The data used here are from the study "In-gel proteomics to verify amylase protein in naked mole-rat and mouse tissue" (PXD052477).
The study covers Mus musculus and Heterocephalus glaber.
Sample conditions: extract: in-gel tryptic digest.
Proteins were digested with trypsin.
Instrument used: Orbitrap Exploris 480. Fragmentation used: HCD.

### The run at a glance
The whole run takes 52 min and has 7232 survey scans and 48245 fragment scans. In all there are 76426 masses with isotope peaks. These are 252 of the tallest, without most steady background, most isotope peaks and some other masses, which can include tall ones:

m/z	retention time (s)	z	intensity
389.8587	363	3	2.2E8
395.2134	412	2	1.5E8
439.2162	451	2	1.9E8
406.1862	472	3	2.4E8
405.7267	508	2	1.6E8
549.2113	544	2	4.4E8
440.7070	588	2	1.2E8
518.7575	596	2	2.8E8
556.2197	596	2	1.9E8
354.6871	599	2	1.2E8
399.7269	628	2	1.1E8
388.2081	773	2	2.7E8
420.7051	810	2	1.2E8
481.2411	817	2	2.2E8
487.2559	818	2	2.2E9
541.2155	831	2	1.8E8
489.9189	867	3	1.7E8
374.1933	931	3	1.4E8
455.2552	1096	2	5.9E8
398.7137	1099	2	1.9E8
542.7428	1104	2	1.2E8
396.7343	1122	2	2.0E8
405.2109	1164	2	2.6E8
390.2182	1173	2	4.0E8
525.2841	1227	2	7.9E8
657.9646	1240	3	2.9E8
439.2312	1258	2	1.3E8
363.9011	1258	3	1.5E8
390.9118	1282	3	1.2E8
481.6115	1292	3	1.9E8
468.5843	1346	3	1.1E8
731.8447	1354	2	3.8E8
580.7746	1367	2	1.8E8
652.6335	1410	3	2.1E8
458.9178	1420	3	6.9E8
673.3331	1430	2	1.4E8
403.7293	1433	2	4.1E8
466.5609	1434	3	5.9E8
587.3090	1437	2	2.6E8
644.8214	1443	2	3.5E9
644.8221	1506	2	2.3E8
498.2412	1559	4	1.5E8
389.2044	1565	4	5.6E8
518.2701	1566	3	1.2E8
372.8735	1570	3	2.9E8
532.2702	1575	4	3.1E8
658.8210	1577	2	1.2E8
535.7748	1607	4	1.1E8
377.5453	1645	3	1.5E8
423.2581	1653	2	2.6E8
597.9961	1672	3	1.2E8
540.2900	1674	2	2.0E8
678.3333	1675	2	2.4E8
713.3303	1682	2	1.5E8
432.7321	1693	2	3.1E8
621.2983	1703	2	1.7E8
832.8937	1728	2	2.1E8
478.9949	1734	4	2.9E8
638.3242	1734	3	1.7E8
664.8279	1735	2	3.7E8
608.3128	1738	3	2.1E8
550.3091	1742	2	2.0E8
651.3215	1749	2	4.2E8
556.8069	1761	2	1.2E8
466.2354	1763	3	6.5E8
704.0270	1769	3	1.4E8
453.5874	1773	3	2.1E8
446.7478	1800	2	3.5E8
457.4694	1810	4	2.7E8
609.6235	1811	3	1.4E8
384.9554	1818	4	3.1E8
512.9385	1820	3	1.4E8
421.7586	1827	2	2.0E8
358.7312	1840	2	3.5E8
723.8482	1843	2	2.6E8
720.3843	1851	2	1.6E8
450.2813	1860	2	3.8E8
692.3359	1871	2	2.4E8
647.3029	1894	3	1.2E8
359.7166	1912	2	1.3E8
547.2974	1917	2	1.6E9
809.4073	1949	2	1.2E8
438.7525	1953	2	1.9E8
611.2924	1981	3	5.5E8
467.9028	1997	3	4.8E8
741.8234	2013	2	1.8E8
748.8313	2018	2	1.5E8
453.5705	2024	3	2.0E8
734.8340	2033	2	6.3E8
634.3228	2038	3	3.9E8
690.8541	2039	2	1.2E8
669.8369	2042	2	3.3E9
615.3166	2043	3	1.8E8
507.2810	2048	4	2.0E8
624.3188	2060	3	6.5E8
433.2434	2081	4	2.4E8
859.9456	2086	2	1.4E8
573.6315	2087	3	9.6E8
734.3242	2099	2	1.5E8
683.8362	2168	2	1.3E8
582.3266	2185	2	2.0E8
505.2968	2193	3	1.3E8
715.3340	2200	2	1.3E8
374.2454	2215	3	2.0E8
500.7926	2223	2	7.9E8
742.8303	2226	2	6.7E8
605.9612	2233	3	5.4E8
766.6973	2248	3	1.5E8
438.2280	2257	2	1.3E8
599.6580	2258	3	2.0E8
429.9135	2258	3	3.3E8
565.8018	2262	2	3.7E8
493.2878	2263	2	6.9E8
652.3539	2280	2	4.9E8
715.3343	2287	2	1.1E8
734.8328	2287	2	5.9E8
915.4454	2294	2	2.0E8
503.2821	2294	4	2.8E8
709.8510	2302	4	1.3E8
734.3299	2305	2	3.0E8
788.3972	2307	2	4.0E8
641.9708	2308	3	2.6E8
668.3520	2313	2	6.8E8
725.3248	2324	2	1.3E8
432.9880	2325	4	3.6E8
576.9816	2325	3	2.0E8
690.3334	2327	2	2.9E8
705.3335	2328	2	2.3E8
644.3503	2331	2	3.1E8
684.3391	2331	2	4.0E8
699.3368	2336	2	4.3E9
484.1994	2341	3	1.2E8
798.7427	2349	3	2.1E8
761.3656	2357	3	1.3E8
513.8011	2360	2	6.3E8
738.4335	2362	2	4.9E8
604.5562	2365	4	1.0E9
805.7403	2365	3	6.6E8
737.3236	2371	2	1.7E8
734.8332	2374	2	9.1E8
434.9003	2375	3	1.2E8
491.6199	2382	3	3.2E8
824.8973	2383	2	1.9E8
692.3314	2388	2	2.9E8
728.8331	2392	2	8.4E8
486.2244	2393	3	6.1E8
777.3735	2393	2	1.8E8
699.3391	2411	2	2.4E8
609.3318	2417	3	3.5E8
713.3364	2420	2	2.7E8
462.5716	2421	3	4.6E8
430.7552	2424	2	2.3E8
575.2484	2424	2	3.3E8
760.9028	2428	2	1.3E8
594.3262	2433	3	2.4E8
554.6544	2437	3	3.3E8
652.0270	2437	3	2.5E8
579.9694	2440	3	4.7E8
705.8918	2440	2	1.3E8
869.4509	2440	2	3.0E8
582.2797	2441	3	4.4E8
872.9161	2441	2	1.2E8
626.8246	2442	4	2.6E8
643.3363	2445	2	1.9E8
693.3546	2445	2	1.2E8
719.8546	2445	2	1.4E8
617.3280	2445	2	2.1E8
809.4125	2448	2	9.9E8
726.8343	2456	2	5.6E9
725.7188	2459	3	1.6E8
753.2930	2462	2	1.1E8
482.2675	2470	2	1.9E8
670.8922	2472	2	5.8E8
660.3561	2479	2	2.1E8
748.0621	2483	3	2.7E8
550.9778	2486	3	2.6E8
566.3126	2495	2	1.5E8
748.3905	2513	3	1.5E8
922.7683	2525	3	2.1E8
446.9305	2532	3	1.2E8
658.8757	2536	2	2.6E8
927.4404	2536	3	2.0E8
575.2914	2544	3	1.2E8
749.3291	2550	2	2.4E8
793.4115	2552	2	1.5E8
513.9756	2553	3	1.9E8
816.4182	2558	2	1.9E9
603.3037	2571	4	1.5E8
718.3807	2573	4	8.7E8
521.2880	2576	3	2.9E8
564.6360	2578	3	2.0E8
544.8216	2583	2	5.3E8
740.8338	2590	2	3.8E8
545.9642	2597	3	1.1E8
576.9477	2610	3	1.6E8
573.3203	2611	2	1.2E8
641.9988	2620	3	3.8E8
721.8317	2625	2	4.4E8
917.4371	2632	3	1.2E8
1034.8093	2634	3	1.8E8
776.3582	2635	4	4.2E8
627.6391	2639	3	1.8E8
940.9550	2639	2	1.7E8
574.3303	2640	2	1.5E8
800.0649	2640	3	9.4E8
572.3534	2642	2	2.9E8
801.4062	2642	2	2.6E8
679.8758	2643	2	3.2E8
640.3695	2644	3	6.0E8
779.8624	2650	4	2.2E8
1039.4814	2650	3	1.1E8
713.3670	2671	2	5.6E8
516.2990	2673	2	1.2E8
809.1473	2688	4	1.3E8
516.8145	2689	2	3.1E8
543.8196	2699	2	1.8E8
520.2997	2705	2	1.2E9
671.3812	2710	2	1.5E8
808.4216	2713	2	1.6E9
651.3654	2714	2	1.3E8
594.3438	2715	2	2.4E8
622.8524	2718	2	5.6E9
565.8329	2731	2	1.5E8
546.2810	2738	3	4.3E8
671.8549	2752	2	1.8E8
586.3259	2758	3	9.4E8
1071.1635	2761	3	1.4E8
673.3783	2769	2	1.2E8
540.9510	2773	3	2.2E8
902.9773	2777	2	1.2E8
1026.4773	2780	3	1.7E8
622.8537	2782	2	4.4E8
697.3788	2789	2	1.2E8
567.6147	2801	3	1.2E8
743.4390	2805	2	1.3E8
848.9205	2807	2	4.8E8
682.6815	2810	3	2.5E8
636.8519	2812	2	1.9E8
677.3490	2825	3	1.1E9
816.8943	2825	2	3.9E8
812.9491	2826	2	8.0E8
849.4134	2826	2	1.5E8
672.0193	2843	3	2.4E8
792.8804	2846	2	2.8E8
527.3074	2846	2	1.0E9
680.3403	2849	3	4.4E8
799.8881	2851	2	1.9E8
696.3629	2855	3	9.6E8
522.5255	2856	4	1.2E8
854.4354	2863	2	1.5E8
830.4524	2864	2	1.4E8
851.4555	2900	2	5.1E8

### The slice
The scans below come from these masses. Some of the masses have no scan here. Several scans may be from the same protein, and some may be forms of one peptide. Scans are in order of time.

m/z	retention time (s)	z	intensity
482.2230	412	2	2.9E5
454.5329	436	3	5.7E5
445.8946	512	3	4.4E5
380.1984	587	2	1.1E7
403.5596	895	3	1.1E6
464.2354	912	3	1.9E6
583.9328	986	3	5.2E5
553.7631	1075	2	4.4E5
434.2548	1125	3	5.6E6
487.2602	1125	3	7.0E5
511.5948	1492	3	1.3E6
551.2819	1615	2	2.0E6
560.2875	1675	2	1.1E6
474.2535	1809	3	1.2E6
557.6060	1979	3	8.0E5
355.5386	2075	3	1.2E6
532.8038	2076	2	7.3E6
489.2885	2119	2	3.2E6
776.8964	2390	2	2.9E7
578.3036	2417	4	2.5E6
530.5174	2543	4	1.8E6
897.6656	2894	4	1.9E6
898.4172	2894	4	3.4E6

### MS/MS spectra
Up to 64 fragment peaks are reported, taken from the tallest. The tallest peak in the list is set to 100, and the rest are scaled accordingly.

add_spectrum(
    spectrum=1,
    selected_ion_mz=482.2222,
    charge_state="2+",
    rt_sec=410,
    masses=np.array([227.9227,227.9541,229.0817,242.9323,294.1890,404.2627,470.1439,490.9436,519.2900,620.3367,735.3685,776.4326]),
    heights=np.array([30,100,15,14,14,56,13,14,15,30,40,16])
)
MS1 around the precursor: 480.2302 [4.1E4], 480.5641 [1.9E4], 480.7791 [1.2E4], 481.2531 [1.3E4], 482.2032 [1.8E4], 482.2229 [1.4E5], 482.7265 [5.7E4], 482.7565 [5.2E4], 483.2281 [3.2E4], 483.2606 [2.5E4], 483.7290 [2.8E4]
What it could be:
* [Acetyl]-GEDTDTRK 99%
From: Serine/threonine-protein phosphatase 2A 55 kDa regulatory subunit B gamma isoform (Ppp2r2c, Q8BG02, Mus musculus)
Peak identities: 404.2627 y3; 519.2900 y4; 620.3367 y5; 735.3685 y6; 229.0817 b2

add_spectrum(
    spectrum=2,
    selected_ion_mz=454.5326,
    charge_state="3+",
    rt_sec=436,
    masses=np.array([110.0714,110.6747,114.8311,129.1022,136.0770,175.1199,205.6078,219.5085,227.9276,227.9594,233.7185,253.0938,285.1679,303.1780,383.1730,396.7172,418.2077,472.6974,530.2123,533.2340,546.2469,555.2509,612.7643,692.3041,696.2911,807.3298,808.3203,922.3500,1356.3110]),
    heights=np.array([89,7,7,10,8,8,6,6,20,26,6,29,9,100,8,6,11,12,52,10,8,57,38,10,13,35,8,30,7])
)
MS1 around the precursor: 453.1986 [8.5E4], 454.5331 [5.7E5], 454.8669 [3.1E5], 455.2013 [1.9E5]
What it could be:
* HDQREYDDQR 99%
From: Nucleotidyltransferase MB21D2 (Mb21d2, D3Z742, Mus musculus)
Peak identities: 175.1199 y1; 303.1780 y2; 418.2077 y3; 533.2340 y4; 696.2911 y5; 555.2509 y8 2+; 612.7643 y9 2+; 253.0938 b2; 472.6974 b7 2+; 530.2123 b8 2+; 285.1679 y2-H2O; 807.3298 y6-H2O; 808.3203 y6-NH3; 546.2469 y8-H2O 2+; 110.0714 immonium H; 136.0770 immonium Y

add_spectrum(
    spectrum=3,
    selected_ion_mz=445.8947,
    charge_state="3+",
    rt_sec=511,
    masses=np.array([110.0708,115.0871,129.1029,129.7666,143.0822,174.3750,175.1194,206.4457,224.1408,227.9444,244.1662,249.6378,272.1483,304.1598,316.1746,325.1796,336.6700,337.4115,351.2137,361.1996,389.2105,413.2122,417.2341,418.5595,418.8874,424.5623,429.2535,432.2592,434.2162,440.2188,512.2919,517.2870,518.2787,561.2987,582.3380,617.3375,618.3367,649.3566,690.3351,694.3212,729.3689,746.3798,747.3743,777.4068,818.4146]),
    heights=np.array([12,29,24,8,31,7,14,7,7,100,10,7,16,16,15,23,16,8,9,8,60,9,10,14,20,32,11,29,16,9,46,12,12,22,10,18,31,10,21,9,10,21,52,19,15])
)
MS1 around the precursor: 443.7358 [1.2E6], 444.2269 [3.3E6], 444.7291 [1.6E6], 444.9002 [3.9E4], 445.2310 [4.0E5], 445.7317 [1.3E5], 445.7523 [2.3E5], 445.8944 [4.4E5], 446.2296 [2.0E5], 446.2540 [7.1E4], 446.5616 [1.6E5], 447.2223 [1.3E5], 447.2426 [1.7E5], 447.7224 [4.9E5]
What it could be:
* M[Oxidation]RLTQEEKER 99%
From: Retrotransposon-derived protein PEG10 isoform 1 (Peg10, A0AAX6NNY3, Heterocephalus glaber)
Peak identities: 175.1194 y1; 304.1598 y2; 432.2592 y3; 561.2987 y4; 690.3351 y5; 818.4146 y6; 417.2341 b3; 518.2787 b4; 272.1483 y4-H2O 2+; 336.6700 y5-H2O 2+; 582.3380 b5-CH4SO; 424.5623 prec-CH4SO 3+; 440.2188 prec-NH3 3+

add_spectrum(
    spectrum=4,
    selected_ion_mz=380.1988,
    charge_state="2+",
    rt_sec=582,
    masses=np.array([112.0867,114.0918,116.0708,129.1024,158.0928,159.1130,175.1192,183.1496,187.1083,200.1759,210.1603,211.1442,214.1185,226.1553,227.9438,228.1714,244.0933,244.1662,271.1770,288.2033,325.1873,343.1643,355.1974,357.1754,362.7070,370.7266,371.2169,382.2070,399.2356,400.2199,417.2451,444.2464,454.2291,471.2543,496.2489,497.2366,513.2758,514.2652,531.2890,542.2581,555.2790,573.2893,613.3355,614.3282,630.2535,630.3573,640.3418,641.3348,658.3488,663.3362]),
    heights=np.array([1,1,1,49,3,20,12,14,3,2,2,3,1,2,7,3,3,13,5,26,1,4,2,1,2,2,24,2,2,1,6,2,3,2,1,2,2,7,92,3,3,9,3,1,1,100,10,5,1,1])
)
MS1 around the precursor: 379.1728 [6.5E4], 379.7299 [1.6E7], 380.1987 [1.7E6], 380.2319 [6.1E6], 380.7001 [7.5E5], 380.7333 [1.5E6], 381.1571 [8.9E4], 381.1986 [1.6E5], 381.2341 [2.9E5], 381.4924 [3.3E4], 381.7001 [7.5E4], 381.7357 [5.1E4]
What it could be: no reliable match

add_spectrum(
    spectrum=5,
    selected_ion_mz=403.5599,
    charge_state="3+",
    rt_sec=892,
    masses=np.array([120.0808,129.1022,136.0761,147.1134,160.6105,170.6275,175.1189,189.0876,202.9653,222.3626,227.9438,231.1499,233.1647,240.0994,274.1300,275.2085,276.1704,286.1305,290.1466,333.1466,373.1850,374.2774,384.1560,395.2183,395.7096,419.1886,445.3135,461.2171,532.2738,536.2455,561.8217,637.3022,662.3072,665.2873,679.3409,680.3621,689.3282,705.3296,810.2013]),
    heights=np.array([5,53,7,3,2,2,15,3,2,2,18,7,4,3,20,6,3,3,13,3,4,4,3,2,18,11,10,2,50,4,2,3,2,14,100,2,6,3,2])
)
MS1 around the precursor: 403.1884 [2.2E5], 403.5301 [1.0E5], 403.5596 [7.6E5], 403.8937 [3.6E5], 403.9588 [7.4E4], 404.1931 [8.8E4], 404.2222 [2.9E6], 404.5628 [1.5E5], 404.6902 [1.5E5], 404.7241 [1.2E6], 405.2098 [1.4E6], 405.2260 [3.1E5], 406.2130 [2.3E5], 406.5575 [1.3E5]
What it could be:
* SERYEVAVKK 90%
From: Acyl-coenzyme A oxidase (GW7_06437, G5AQW3, Heterocephalus glaber)
Peak identities: 147.1134 y1; 275.2085 y2; 374.2774 y3; 445.3135 y4; 373.1850 b3; 536.2455 b4; 665.2873 b5; 333.1466 b5 2+; 129.1022 y1-H2O; 189.0876 a2; 136.0761 immonium Y

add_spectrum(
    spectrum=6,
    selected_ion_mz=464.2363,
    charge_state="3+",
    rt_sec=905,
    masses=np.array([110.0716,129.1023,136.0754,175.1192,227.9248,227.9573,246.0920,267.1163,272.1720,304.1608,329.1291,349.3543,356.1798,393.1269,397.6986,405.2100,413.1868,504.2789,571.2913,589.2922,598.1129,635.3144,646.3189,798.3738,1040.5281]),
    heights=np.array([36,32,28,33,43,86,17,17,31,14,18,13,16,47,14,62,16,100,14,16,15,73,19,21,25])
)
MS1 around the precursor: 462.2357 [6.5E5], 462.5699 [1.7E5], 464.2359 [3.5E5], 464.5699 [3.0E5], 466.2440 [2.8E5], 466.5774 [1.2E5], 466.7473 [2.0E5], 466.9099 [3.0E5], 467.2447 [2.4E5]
What it could be:
* VNHNKYMVTER 99%
From: 5'-3' exonuclease PLD3 (Pld3, O35405, Mus musculus)
Peak identities: 175.1192 y1; 304.1608 y2; 405.2100 y3; 504.2789 y4; 635.3144 y5; 798.3738 y6; 1040.5281 y8; 589.2922 y9 2+; 646.3189 y10 2+; 110.0716 immonium H; 136.0754 immonium Y

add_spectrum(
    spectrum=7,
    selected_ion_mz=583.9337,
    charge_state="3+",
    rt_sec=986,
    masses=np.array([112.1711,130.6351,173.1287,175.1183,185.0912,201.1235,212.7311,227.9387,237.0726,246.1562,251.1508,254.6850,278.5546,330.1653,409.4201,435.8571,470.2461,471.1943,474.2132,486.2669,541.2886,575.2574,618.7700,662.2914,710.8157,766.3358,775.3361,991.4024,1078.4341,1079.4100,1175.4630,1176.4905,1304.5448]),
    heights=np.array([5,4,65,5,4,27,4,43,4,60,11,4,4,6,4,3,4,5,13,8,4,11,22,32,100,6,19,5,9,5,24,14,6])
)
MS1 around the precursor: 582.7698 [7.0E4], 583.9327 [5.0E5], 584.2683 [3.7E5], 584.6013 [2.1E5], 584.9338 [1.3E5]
What it could be:
* SLEPSSGSC[Carbamidomethyl]AARGEDAR 90%
From: Thioredoxin domain-containing protein 15 (Txndc15, G5BQ20, Heterocephalus glaber)
Peak identities: 175.1183 y1; 246.1562 y2; 575.2574 y11 2+; 618.7700 y12 2+; 662.2914 y13 2+; 710.8157 y14 2+; 474.2132 y14 3+; 775.3361 y15 2+; 201.1235 b2; 330.1653 b3; 766.3358 y15-H2O 2+; 173.1287 a2; 185.0912 internal PS

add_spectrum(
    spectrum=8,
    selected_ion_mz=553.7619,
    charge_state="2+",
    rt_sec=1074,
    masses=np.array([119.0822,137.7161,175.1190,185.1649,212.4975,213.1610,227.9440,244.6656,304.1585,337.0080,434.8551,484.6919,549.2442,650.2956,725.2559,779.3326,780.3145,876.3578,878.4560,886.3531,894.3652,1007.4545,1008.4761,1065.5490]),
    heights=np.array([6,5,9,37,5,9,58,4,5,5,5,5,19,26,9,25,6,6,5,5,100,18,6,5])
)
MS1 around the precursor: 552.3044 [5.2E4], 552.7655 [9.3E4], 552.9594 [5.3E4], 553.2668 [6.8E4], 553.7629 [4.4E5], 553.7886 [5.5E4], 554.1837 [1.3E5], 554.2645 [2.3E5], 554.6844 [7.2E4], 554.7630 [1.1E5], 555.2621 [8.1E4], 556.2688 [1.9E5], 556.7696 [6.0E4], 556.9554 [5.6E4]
What it could be:
* VLDLC[Carbamidomethyl]EDSR 99%
From: a variant or close relative of Acyl-CoA dehydrogenase family member 10 isoform X1 (Acad10, A0AAX6QU34, Heterocephalus glaber)
Peak identities: 175.1190 y1; 779.3326 y6; 894.3652 y7; 1007.4545 y8; 213.1610 b2; 876.3578 y7-H2O; 185.1649 a2

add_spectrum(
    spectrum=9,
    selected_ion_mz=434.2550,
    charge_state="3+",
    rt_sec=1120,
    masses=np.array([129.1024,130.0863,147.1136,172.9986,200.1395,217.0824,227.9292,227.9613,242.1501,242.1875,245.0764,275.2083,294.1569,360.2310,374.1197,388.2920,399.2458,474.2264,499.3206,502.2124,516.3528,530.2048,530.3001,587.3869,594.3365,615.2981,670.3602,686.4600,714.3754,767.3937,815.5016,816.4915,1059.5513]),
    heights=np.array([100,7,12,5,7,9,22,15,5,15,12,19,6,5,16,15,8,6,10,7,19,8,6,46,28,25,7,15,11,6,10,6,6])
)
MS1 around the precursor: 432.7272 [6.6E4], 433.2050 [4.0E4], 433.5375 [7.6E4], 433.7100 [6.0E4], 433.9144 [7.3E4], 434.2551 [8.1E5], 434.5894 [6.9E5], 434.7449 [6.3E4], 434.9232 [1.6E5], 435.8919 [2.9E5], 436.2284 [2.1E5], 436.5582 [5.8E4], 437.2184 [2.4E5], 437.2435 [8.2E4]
What it could be:
* LKDEEVAQLKK 99%
From: L-lactate dehydrogenase (Ldhb, G5BEG2, Heterocephalus glaber)
Peak identities: 147.1136 y1; 275.2083 y2; 388.2920 y3; 516.3528 y4; 587.3869 y5; 686.4600 y6; 815.5016 y7; 594.3365 y10 2+; 242.1875 b2; 615.2981 b5; 714.3754 b6; 129.1024 y1-H2O; 130.0863 y1-NH3; 499.3206 y4-NH3; 399.2458 y7-H2O 2+; 767.3937 b7-H2O; 217.0824 internal DE-CO; 242.1501 internal QL; 245.0764 internal DE; 374.1197 internal DEE; 502.2124 internal KDEE

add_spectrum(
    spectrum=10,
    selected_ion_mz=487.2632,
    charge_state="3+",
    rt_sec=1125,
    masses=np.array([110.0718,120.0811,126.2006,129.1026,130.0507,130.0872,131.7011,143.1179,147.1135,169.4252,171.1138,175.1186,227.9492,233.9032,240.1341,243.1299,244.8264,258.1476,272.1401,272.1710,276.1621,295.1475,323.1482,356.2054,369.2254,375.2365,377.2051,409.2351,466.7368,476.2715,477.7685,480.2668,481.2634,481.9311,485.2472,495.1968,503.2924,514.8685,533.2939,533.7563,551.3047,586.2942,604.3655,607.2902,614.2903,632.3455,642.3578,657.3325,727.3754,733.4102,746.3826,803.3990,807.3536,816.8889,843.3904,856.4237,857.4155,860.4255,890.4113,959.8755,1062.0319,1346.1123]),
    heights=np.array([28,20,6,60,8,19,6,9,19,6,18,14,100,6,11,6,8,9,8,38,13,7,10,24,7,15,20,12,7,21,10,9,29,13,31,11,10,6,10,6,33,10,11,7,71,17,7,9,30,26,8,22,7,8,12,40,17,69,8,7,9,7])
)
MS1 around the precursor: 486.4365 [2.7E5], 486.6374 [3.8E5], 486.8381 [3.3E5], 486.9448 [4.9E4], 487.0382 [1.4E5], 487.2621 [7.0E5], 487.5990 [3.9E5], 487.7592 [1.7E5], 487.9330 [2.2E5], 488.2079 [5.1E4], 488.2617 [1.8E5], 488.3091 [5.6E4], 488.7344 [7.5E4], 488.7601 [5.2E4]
What it could be:
* RAQEELEKVTEK 99%
From: Brain-enriched guanylate kinase-associated protein isoform X3 (Begain, A0AAX6QNU7, Heterocephalus glaber)
Peak identities: 147.1135 y1; 377.2051 y3; 476.2715 y4; 604.3655 y5; 733.4102 y6; 356.2054 b3; 485.2472 b4; 243.1299 b4 2+; 614.2903 b5; 727.3754 b6; 856.4237 b7; 657.3325 b11 2+; 129.1026 y1-H2O; 130.0872 y1-NH3; 258.1476 y2-H2O; 533.2939 b9-H2O 2+; 586.2942 a5; 481.2634 prec-H2O 3+

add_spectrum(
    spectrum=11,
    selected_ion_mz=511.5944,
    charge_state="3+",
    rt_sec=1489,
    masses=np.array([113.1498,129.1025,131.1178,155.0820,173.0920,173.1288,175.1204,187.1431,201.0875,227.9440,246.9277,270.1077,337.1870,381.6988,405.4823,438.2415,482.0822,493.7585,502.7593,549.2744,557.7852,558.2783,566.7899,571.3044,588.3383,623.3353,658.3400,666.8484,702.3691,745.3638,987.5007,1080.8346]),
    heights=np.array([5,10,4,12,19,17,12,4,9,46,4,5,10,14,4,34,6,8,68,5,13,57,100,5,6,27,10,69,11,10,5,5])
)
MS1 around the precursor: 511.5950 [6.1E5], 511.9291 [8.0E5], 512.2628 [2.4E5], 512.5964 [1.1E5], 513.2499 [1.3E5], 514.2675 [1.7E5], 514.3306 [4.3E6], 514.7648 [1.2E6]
What it could be:
* EASLQELSSRQER 99%
From: Thioredoxin domain-containing protein 15 (Txndc15, G5BQ20, Heterocephalus glaber)
Peak identities: 175.1204 y1; 381.6988 y6 2+; 438.2415 y7 2+; 502.7593 y8 2+; 566.7899 y9 2+; 623.3353 y10 2+; 666.8484 y11 2+; 702.3691 y12 2+; 201.0875 b2; 571.3044 y4-NH3; 745.3638 y6-NH3; 987.5007 y8-NH3; 493.7585 y8-H2O 2+; 557.7852 y9-H2O 2+; 558.2783 y9-NH3 2+; 658.3400 y11-NH3 2+; 270.1077 b3-H2O; 173.0920 a2

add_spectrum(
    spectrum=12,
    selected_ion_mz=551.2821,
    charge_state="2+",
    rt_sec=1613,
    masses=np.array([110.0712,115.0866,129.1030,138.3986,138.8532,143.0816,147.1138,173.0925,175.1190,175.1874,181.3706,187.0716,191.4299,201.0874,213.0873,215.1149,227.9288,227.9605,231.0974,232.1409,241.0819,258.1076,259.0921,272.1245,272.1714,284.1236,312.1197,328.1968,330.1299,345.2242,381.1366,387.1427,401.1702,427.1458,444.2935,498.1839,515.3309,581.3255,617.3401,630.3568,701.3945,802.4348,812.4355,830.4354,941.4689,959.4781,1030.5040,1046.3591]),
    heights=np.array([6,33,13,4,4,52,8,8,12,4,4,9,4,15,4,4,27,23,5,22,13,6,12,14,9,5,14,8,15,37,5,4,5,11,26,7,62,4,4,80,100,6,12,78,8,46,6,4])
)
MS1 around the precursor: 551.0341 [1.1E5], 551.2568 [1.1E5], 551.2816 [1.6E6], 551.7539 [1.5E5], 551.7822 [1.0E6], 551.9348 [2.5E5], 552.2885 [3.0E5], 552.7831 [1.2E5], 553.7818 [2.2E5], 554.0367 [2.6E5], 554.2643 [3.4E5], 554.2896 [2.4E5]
What it could be:
* AAEEADAVLGR 99%
From: Thioredoxin domain-containing protein 15 (Txndc15, G5BQ20, Heterocephalus glaber)
Peak identities: 175.1190 y1; 232.1409 y2; 345.2242 y3; 444.2935 y4; 515.3309 y5; 630.3568 y6; 701.3945 y7; 830.4354 y8; 959.4781 y9; 143.0816 b2; 272.1245 b3; 401.1702 b4; 215.1149 y2-NH3; 328.1968 y3-NH3; 941.4689 y9-H2O; 115.0866 a2; 173.0925 internal AE-CO; 187.0716 internal AD; 201.0874 internal AE; 231.0974 internal EE-CO; 241.0819 internal EE-H2O; 258.1076 internal ADA; 259.0921 internal EE; 312.1197 internal AEE-H2O; 330.1299 internal AEE

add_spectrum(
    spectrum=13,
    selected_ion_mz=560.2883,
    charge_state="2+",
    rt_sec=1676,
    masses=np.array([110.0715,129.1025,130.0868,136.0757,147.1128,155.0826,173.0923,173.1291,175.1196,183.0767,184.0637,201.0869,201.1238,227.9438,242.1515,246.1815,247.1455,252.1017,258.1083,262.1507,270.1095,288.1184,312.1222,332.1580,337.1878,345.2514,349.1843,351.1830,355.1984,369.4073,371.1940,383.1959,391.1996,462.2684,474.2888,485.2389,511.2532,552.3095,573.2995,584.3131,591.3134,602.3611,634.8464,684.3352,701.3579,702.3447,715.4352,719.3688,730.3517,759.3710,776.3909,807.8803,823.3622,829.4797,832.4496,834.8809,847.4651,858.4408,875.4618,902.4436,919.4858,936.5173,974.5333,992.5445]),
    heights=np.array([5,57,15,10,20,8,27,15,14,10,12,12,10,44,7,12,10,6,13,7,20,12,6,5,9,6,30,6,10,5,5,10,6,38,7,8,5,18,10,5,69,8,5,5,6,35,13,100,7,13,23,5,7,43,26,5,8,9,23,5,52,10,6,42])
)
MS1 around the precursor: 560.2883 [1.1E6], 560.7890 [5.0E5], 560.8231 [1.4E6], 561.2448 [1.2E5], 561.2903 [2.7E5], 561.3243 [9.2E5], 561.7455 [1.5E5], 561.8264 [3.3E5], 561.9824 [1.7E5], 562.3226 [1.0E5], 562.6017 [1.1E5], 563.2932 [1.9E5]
What it could be:
* EASLQELSSR 99%
From: Thioredoxin domain-containing protein 15 (Txndc15, G5BQ20, Heterocephalus glaber)
Peak identities: 175.1196 y1; 262.1507 y2; 349.1843 y3; 462.2684 y4; 591.3134 y5; 719.3688 y6; 832.4496 y7; 919.4858 y8; 201.0869 b2; 288.1184 b3; 332.1580 y3-NH3; 573.2995 y5-H2O; 701.3579 y6-H2O; 702.3447 y6-NH3; 351.1830 y6-H2O 2+; 183.0767 b2-H2O; 270.1095 b3-H2O; 383.1959 b4-H2O; 511.2532 b5-H2O; 173.0923 a2; 173.1291 internal SL-CO; 201.1238 internal SL; 242.1515 internal LQ; 258.1083 internal QE; 371.1940 internal LQE
Apparently also in the isolation window: KYNLQEVVK [z=2] - 147.1128 y1; 246.1815 y2; 345.2514 y3; 715.4352 y6; 776.3909 b6; 829.4797 y7; 875.4618 b7; 974.5333 b8; 992.5445 y8

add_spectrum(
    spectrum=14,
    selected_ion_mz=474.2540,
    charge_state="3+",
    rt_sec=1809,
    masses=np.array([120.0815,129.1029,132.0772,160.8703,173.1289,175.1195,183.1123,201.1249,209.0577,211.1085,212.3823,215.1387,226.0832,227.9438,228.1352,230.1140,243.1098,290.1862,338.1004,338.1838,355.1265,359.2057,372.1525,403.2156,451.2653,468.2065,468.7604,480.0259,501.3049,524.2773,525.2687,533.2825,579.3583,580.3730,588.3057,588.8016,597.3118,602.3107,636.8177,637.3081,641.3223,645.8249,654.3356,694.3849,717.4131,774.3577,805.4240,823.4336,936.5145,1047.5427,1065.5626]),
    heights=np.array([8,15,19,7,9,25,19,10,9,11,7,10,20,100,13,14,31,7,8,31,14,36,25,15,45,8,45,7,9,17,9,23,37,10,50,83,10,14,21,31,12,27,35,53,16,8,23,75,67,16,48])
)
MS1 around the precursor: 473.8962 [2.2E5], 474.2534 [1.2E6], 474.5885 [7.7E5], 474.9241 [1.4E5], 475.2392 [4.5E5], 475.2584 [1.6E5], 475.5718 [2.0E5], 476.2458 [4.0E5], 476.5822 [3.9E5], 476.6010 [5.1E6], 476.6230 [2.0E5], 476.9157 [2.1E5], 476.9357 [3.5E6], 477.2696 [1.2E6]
What it could be:
* INQELEDKLYR 99%
From: Brain-enriched guanylate kinase-associated protein isoform X3 (Begain, A0AAX6QNU7, Heterocephalus glaber)
Peak identities: 175.1195 y1; 338.1838 y2; 451.2653 y3; 579.3583 y4; 290.1862 y4 2+; 694.3849 y5; 823.4336 y6; 936.5145 y7; 468.7604 y7 2+; 1065.5626 y8; 533.2825 y8 2+; 597.3118 y9 2+; 654.3356 y10 2+; 228.1352 b2; 805.4240 y6-H2O; 403.2156 y6-H2O 2+; 1047.5427 y8-H2O; 524.2773 y8-H2O 2+; 588.3057 y9-H2O 2+; 588.8016 y9-NH3 2+; 645.8249 y10-NH3 2+; 211.1085 b2-NH3; 468.2065 b4-NH3; 243.1098 internal NQ; 372.1525 internal NQE

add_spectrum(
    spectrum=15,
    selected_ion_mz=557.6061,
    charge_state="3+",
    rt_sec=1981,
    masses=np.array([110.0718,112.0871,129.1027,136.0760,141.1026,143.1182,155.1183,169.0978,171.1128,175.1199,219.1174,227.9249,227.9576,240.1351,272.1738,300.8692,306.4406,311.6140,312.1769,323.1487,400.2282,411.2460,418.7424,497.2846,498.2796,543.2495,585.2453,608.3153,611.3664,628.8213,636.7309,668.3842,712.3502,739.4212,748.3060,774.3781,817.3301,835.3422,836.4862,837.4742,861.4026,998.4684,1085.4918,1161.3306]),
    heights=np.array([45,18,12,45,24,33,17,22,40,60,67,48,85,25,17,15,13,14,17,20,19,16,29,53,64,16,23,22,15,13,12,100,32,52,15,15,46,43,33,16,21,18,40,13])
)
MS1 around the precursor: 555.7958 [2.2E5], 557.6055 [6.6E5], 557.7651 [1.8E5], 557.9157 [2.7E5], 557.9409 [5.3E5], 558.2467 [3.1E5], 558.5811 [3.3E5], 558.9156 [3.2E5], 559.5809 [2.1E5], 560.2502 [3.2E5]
What it could be:
* NAHFDYSPAGLSVHR 99%
From: Headcase protein homolog isoform X1 (Heca, A0AAX6P8I5, Heterocephalus glaber)
Peak identities: 175.1199 y1; 312.1769 y2; 411.2460 y3; 498.2796 y4; 611.3664 y5; 668.3842 y6; 739.4212 y7; 836.4862 y8; 418.7424 y8 2+; 323.1487 b3; 585.2453 b5; 748.3060 b6; 835.3422 b7; 817.3301 b7-H2O; 141.1026 internal PA-CO; 143.1182 internal GL-CO; 169.0978 internal PA; 171.1128 internal GL; 110.0718 immonium H; 112.0871 immonium R-NH3; 136.0760 immonium Y

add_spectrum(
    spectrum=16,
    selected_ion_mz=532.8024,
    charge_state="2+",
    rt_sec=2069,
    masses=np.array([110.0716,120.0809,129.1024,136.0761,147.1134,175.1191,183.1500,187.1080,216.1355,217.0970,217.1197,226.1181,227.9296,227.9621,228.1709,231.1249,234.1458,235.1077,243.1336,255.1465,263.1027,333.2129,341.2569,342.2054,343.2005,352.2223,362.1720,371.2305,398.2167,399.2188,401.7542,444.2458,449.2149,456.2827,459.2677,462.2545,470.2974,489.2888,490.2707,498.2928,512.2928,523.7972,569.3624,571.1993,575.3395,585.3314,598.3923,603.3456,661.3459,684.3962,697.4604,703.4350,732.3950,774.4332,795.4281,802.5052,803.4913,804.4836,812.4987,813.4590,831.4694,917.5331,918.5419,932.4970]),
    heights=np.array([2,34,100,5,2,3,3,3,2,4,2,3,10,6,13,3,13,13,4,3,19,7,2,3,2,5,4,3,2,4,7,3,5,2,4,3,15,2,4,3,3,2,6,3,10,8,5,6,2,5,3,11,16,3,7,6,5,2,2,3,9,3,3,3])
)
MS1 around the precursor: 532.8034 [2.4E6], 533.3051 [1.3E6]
What it could be:
* FDVKIEVKS 99%
From: Sodium/potassium-transporting ATPase subunit beta (GW7_09541, G5CB51, Heterocephalus glaber)
Peak identities: 234.1458 y2; 333.2129 y3; 462.2545 y4; 575.3395 y5; 703.4350 y6; 352.2223 y6 2+; 802.5052 y7; 401.7542 y7 2+; 917.5331 y8; 459.2677 y8 2+; 263.1027 b2; 362.1720 b3; 490.2707 b4; 603.3456 b5; 732.3950 b6; 831.4694 b7; 216.1355 y2-H2O; 217.1197 y2-NH3; 444.2458 y4-H2O; 585.3314 b5-H2O; 813.4590 b7-H2O; 235.1077 a2; 523.7972 prec-H2O 2+; 228.1709 internal VK; 243.1336 internal IE; 341.2569 internal VKI; 342.2054 internal IEV; 343.2005 internal DVK; 371.2305 internal KIE; 456.2827 internal DVKI; 470.2974 internal VKIE; 120.0809 immonium F; 918.5419 y8 isotope

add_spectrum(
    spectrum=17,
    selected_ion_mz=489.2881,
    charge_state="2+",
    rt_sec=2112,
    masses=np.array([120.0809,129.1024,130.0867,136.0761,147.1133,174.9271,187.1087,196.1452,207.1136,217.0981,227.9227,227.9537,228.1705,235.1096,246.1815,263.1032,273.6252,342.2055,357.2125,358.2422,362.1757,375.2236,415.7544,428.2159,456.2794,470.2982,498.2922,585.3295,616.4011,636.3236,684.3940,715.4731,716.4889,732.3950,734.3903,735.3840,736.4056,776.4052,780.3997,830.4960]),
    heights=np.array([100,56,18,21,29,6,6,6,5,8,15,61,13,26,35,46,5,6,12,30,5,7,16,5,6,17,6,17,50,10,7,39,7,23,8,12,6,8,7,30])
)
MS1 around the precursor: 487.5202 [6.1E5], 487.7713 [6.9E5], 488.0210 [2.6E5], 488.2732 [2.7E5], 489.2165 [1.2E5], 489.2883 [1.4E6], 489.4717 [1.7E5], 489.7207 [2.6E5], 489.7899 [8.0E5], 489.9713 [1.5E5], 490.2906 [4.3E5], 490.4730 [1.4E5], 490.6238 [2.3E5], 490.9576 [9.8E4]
Against scan 16, the neutral mass is about 87.03 Da lighter. Shared peaks include that scan's b2, b3 and b6. Shifted by that mass: scan 16's y2 to 147.1133 (y1 here), y3 to 246.1815 (y2 here), y4 to 375.2236 (y3 here), y6 to 616.4011 (y5 here), y7 to 715.4731 (y6 here).
What it could be:
* FDVKIEVK 99%
From: Sodium/potassium-transporting ATPase subunit beta (GW7_09541, G5CB51, Heterocephalus glaber)
Peak identities: 147.1133 y1; 246.1815 y2; 375.2236 y3; 616.4011 y5; 715.4731 y6; 358.2422 y6 2+; 830.4960 y7; 415.7544 y7 2+; 263.1032 b2; 362.1757 b3; 732.3950 b6; 129.1024 y1-H2O; 130.0867 y1-NH3; 228.1705 y2-H2O; 357.2125 y3-H2O; 470.2982 y4-H2O; 235.1096 a2; 342.2055 internal IEV; 456.2794 internal DVKI; 120.0809 immonium F

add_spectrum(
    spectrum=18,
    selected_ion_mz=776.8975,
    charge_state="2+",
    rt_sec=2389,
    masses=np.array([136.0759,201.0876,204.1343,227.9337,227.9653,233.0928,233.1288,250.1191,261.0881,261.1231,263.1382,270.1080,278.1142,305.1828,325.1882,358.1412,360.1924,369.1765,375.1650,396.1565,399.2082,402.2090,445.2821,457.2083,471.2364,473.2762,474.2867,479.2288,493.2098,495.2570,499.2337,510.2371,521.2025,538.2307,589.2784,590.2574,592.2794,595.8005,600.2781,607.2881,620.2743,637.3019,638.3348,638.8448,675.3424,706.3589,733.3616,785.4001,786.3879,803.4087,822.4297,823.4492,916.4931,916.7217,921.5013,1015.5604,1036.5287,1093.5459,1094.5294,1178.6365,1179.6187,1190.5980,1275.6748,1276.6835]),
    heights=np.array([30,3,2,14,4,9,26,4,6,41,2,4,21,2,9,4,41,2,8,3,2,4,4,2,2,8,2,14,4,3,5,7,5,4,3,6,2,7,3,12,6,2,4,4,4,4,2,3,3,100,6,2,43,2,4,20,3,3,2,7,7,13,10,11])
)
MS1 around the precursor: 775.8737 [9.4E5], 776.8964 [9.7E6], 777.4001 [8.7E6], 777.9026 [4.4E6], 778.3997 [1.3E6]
What it could be:
* YNPYVLPVQC[Propionamide]TGK 90%
From: Sodium/potassium-transporting ATPase subunit beta (GW7_09541, G5CB51, Heterocephalus glaber)
Peak identities: 204.1343 y2; 305.1828 y3; 479.2288 y4; 607.2881 y5; 706.3589 y6; 803.4087 y7; 402.2090 y7 2+; 916.4931 y8; 1015.5604 y9; 1178.6365 y10; 1275.6748 y11; 278.1142 b2; 375.1650 b3; 538.2307 b4; 637.3019 b5; 589.2784 y5-H2O; 590.2574 y5-NH3; 785.4001 y7-H2O; 786.3879 y7-NH3; 261.0881 b2-NH3; 358.1412 b3-NH3; 521.2025 b4-NH3; 620.2743 b5-NH3; 733.3616 b6-NH3; 250.1191 a2; 510.2371 a4; 233.1288 internal PY-CO; 261.1231 internal PY; 263.1382 internal YV; 325.1882 internal PVQ; 360.1924 internal PYV; 473.2762 internal PYVL; 499.2337 internal PVQC[Propionamide]; 600.2781 internal PVQC[Propionamide]T; 136.0759 immonium Y; 1276.6835 y11 isotope

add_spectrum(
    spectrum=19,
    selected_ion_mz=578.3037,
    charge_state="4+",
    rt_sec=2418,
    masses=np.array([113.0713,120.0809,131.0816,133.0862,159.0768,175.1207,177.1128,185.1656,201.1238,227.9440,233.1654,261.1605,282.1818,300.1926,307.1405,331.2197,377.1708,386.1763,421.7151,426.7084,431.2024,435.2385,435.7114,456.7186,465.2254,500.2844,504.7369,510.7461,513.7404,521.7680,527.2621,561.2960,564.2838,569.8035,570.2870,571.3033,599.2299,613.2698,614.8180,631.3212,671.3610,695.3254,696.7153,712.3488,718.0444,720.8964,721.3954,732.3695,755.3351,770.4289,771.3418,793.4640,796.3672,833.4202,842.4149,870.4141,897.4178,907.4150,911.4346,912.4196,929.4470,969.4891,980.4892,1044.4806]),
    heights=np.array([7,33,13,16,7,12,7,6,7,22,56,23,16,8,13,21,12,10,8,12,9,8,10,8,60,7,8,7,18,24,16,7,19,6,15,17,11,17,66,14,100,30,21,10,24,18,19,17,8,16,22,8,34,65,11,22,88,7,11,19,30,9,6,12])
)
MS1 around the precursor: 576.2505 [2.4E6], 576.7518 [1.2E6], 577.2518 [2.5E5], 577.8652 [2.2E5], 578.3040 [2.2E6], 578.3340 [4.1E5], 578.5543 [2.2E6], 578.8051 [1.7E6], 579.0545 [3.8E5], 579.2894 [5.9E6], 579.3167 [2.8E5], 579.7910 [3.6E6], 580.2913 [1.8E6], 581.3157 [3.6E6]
What it could be:
* GTPRDPM[Oxidation]VVLSVIPGEAEDRR 99%
From: Thioredoxin domain-containing protein 15 (Txndc15, G5BQ20, Heterocephalus glaber)
Peak identities: 175.1207 y1; 331.2197 y2; 929.4470 y8; 465.2254 y8 2+; 521.7680 y9 2+; 571.3033 y10 2+; 614.8180 y11 2+; 671.3610 y12 2+; 720.8964 y13 2+; 770.4289 y14 2+; 718.0444 y19 3+; 159.0768 b2; 527.2621 b5; 771.3418 b7; 386.1763 b7 2+; 870.4141 b8; 435.7114 b8 2+; 969.4891 b9; 911.4346 y8-H2O; 912.4196 y8-NH3; 377.1708 b7-H2O 2+; 426.7084 b8-H2O 2+; 131.0816 a2; 842.4149 a8; 201.1238 internal LS; 282.1818 internal VLS-H2O; 300.1926 internal VLS; 599.2299 internal PGEAED; 712.3488 internal PRDPM[Oxidation]V; 721.3954 y13 2+ isotope
Apparently also in the isolation window: LFTTM[Oxidation]ELMR [z=2] - 261.1605 b2; 695.3254 y5; 796.3672 y6; 897.4178 y7; 1044.4806 y8

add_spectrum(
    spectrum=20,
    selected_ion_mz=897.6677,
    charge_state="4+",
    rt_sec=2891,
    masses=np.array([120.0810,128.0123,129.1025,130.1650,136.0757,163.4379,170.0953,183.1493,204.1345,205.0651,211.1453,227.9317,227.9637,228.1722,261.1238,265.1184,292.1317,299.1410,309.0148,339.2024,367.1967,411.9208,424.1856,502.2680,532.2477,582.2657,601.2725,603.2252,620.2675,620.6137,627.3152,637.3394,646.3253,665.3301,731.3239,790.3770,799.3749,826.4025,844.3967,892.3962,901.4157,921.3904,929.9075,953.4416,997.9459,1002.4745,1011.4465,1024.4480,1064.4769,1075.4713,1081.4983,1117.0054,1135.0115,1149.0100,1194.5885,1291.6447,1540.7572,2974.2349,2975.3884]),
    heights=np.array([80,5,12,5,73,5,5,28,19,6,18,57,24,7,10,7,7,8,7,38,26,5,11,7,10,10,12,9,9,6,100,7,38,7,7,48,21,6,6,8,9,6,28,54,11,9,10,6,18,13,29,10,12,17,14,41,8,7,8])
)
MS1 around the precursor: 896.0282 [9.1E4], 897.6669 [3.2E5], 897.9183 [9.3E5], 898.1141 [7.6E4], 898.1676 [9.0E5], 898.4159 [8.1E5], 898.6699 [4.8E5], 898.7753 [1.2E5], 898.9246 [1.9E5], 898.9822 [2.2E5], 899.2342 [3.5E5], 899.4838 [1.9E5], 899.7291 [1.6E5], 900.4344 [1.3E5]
What it could be:
* DEDKDKIGTVEYFGM[Oxidation]GGYAGFPLQYYPYYGK 99%
From: Sodium/potassium-transporting ATPase subunit beta (GW7_09541, G5CB51, Heterocephalus glaber)
Peak identities: 204.1345 y2; 367.1967 y3; 627.3152 y5; 790.3770 y6; 953.4416 y7; 1081.4983 y8; 1194.5885 y9; 1291.6447 y10; 646.3253 y10 2+; 1024.4480 y18 2+; 603.2252 b5; 731.3239 b6; 844.3967 b7; 901.4157 b8; 1002.4745 b9; 799.3749 b14 2+; 582.2657 b15 3+; 601.2725 b16 3+; 929.9075 b17 2+; 620.2675 b17 3+; 1011.4465 b18 2+; 1075.4713 b20 2+; 1149.0100 b21 2+; 129.1025 y1-H2O; 1064.4769 y8-NH3; 826.4025 b7-H2O; 892.3962 b16-H2O 2+; 921.3904 b17-NH3 2+; 183.1493 internal PL-CO; 205.0651 internal GM[Oxidation]; 211.1453 internal PL; 261.1238 internal YP; 292.1317 internal QY; 339.2024 internal PLQ; 424.1856 internal YYP; 502.2680 internal PLQY; 665.3301 internal PLQYY; 120.0810 immonium F; 136.0757 immonium Y

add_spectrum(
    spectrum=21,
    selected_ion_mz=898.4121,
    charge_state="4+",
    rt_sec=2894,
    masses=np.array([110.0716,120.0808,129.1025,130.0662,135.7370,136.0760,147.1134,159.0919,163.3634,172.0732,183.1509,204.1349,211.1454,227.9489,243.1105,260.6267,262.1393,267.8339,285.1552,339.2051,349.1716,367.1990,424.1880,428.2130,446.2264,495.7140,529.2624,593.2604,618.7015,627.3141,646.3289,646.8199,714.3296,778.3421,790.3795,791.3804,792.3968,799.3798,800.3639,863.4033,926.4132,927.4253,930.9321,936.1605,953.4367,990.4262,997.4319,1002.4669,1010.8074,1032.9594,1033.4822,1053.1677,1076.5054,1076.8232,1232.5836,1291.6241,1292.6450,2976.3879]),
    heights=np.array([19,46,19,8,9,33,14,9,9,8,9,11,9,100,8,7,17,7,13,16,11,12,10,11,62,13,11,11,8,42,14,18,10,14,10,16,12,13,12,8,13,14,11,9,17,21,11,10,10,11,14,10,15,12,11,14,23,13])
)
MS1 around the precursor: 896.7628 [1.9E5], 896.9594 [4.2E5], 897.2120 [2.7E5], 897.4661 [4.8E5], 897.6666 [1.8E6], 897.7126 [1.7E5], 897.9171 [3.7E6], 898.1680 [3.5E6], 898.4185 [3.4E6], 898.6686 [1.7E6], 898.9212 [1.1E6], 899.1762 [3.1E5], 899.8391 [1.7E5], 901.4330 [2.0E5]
What it could be:
* DEDKDKIGTVEYFGM[Oxidation]GGYAGFPLQ[Deamidated]YYPYYGK at M+2 65%
* DEDKDKIGTVEYFGM[Oxidation]GGYAGFPLQYYPYYGK at M+3 20%
A deamidated peptide is hard to tell from a heavier isotope of the unmodified one.
From: Sodium/potassium-transporting ATPase subunit beta (GW7_09541, G5CB51, Heterocephalus glaber)
Peak identities (top candidate): 147.1134 y1; 204.1349 y2; 367.1990 y3; 627.3141 y5; 790.3795 y6; 953.4367 y7; 1292.6450 y10; 646.8199 y10 2+; 1002.4669 b9; 799.3798 b14 2+; 129.1025 y1-H2O; 424.1880 internal YYP; 120.0808 immonium F; 136.0760 immonium Y; 791.3804 y6 isotope

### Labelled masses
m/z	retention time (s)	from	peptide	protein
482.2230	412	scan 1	[Acetyl]-GEDTDTRK	Ppp2r2c
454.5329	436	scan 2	HDQREYDDQR	Mb21d2
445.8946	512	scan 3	M[Oxidation]RLTQEEKER	Peg10
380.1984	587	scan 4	not assigned	-
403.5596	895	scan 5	SERYEVAVKK	Acyl-coenzyme A oxidase (G5AQW3)
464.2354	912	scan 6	VNHNKYMVTER	Pld3
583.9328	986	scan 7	SLEPSSGSC[Carbamidomethyl]AARGEDAR	Txndc15
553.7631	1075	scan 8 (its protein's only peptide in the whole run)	VLDLC[Carbamidomethyl]EDSR	a variant or close relative of Acad10 (rests on one peptide)
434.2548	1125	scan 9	LKDEEVAQLKK	Ldhb
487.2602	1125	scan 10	RAQEELEKVTEK	Begain
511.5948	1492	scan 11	EASLQELSSRQER	Txndc15
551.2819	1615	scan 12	AAEEADAVLGR	Txndc15
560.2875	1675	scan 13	EASLQELSSR	Txndc15
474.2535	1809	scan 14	INQELEDKLYR	Begain
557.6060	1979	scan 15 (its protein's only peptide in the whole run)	NAHFDYSPAGLSVHR	Heca (rests on one peptide)
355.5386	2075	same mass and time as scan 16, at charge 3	FDVKIEVKS	Sodium/potassium-transporting ATPase subunit beta (G5CB51)
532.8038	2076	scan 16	FDVKIEVKS	Sodium/potassium-transporting ATPase subunit beta (G5CB51)
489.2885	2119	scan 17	FDVKIEVK	Sodium/potassium-transporting ATPase subunit beta (G5CB51)
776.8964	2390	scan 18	YNPYVLPVQC[Propionamide]TGK	Sodium/potassium-transporting ATPase subunit beta (G5CB51)
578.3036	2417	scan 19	GTPRDPM[Oxidation]VVLSVIPGEAEDRR	Txndc15
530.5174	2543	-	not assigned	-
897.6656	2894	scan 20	DEDKDKIGTVEYFGM[Oxidation]GGYAGFPLQYYPYYGK	Sodium/potassium-transporting ATPase subunit beta (G5CB51)
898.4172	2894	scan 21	DEDKDKIGTVEYFGM[Oxidation]GGYAGFPLQ[Deamidated]YYPYYGK at M+2 (uncertain)	Sodium/potassium-transporting ATPase subunit beta (G5CB51)

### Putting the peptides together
- Scans 7, 11, 12, 13 and 19: 5 peptides of Thioredoxin domain-containing protein 15 (Txndc15, G5BQ20, Heterocephalus glaber). These scans cover residues 50-111 of its 348 residues.
- Scans 10 and 14: 2 peptides of Brain-enriched guanylate kinase-associated protein isoform X3 (Begain, A0AAX6QNU7, Heterocephalus glaber). These scans cover residues 92-103 and 117-127 of its 640 residues.
- Scans 16, 17, 18, 20 and 21: 4 peptides of Sodium/potassium-transporting ATPase subunit beta (GW7_09541, G5CB51, Heterocephalus glaber). These scans cover residues 210-222, 224-254 and 301-309 of its 309 residues.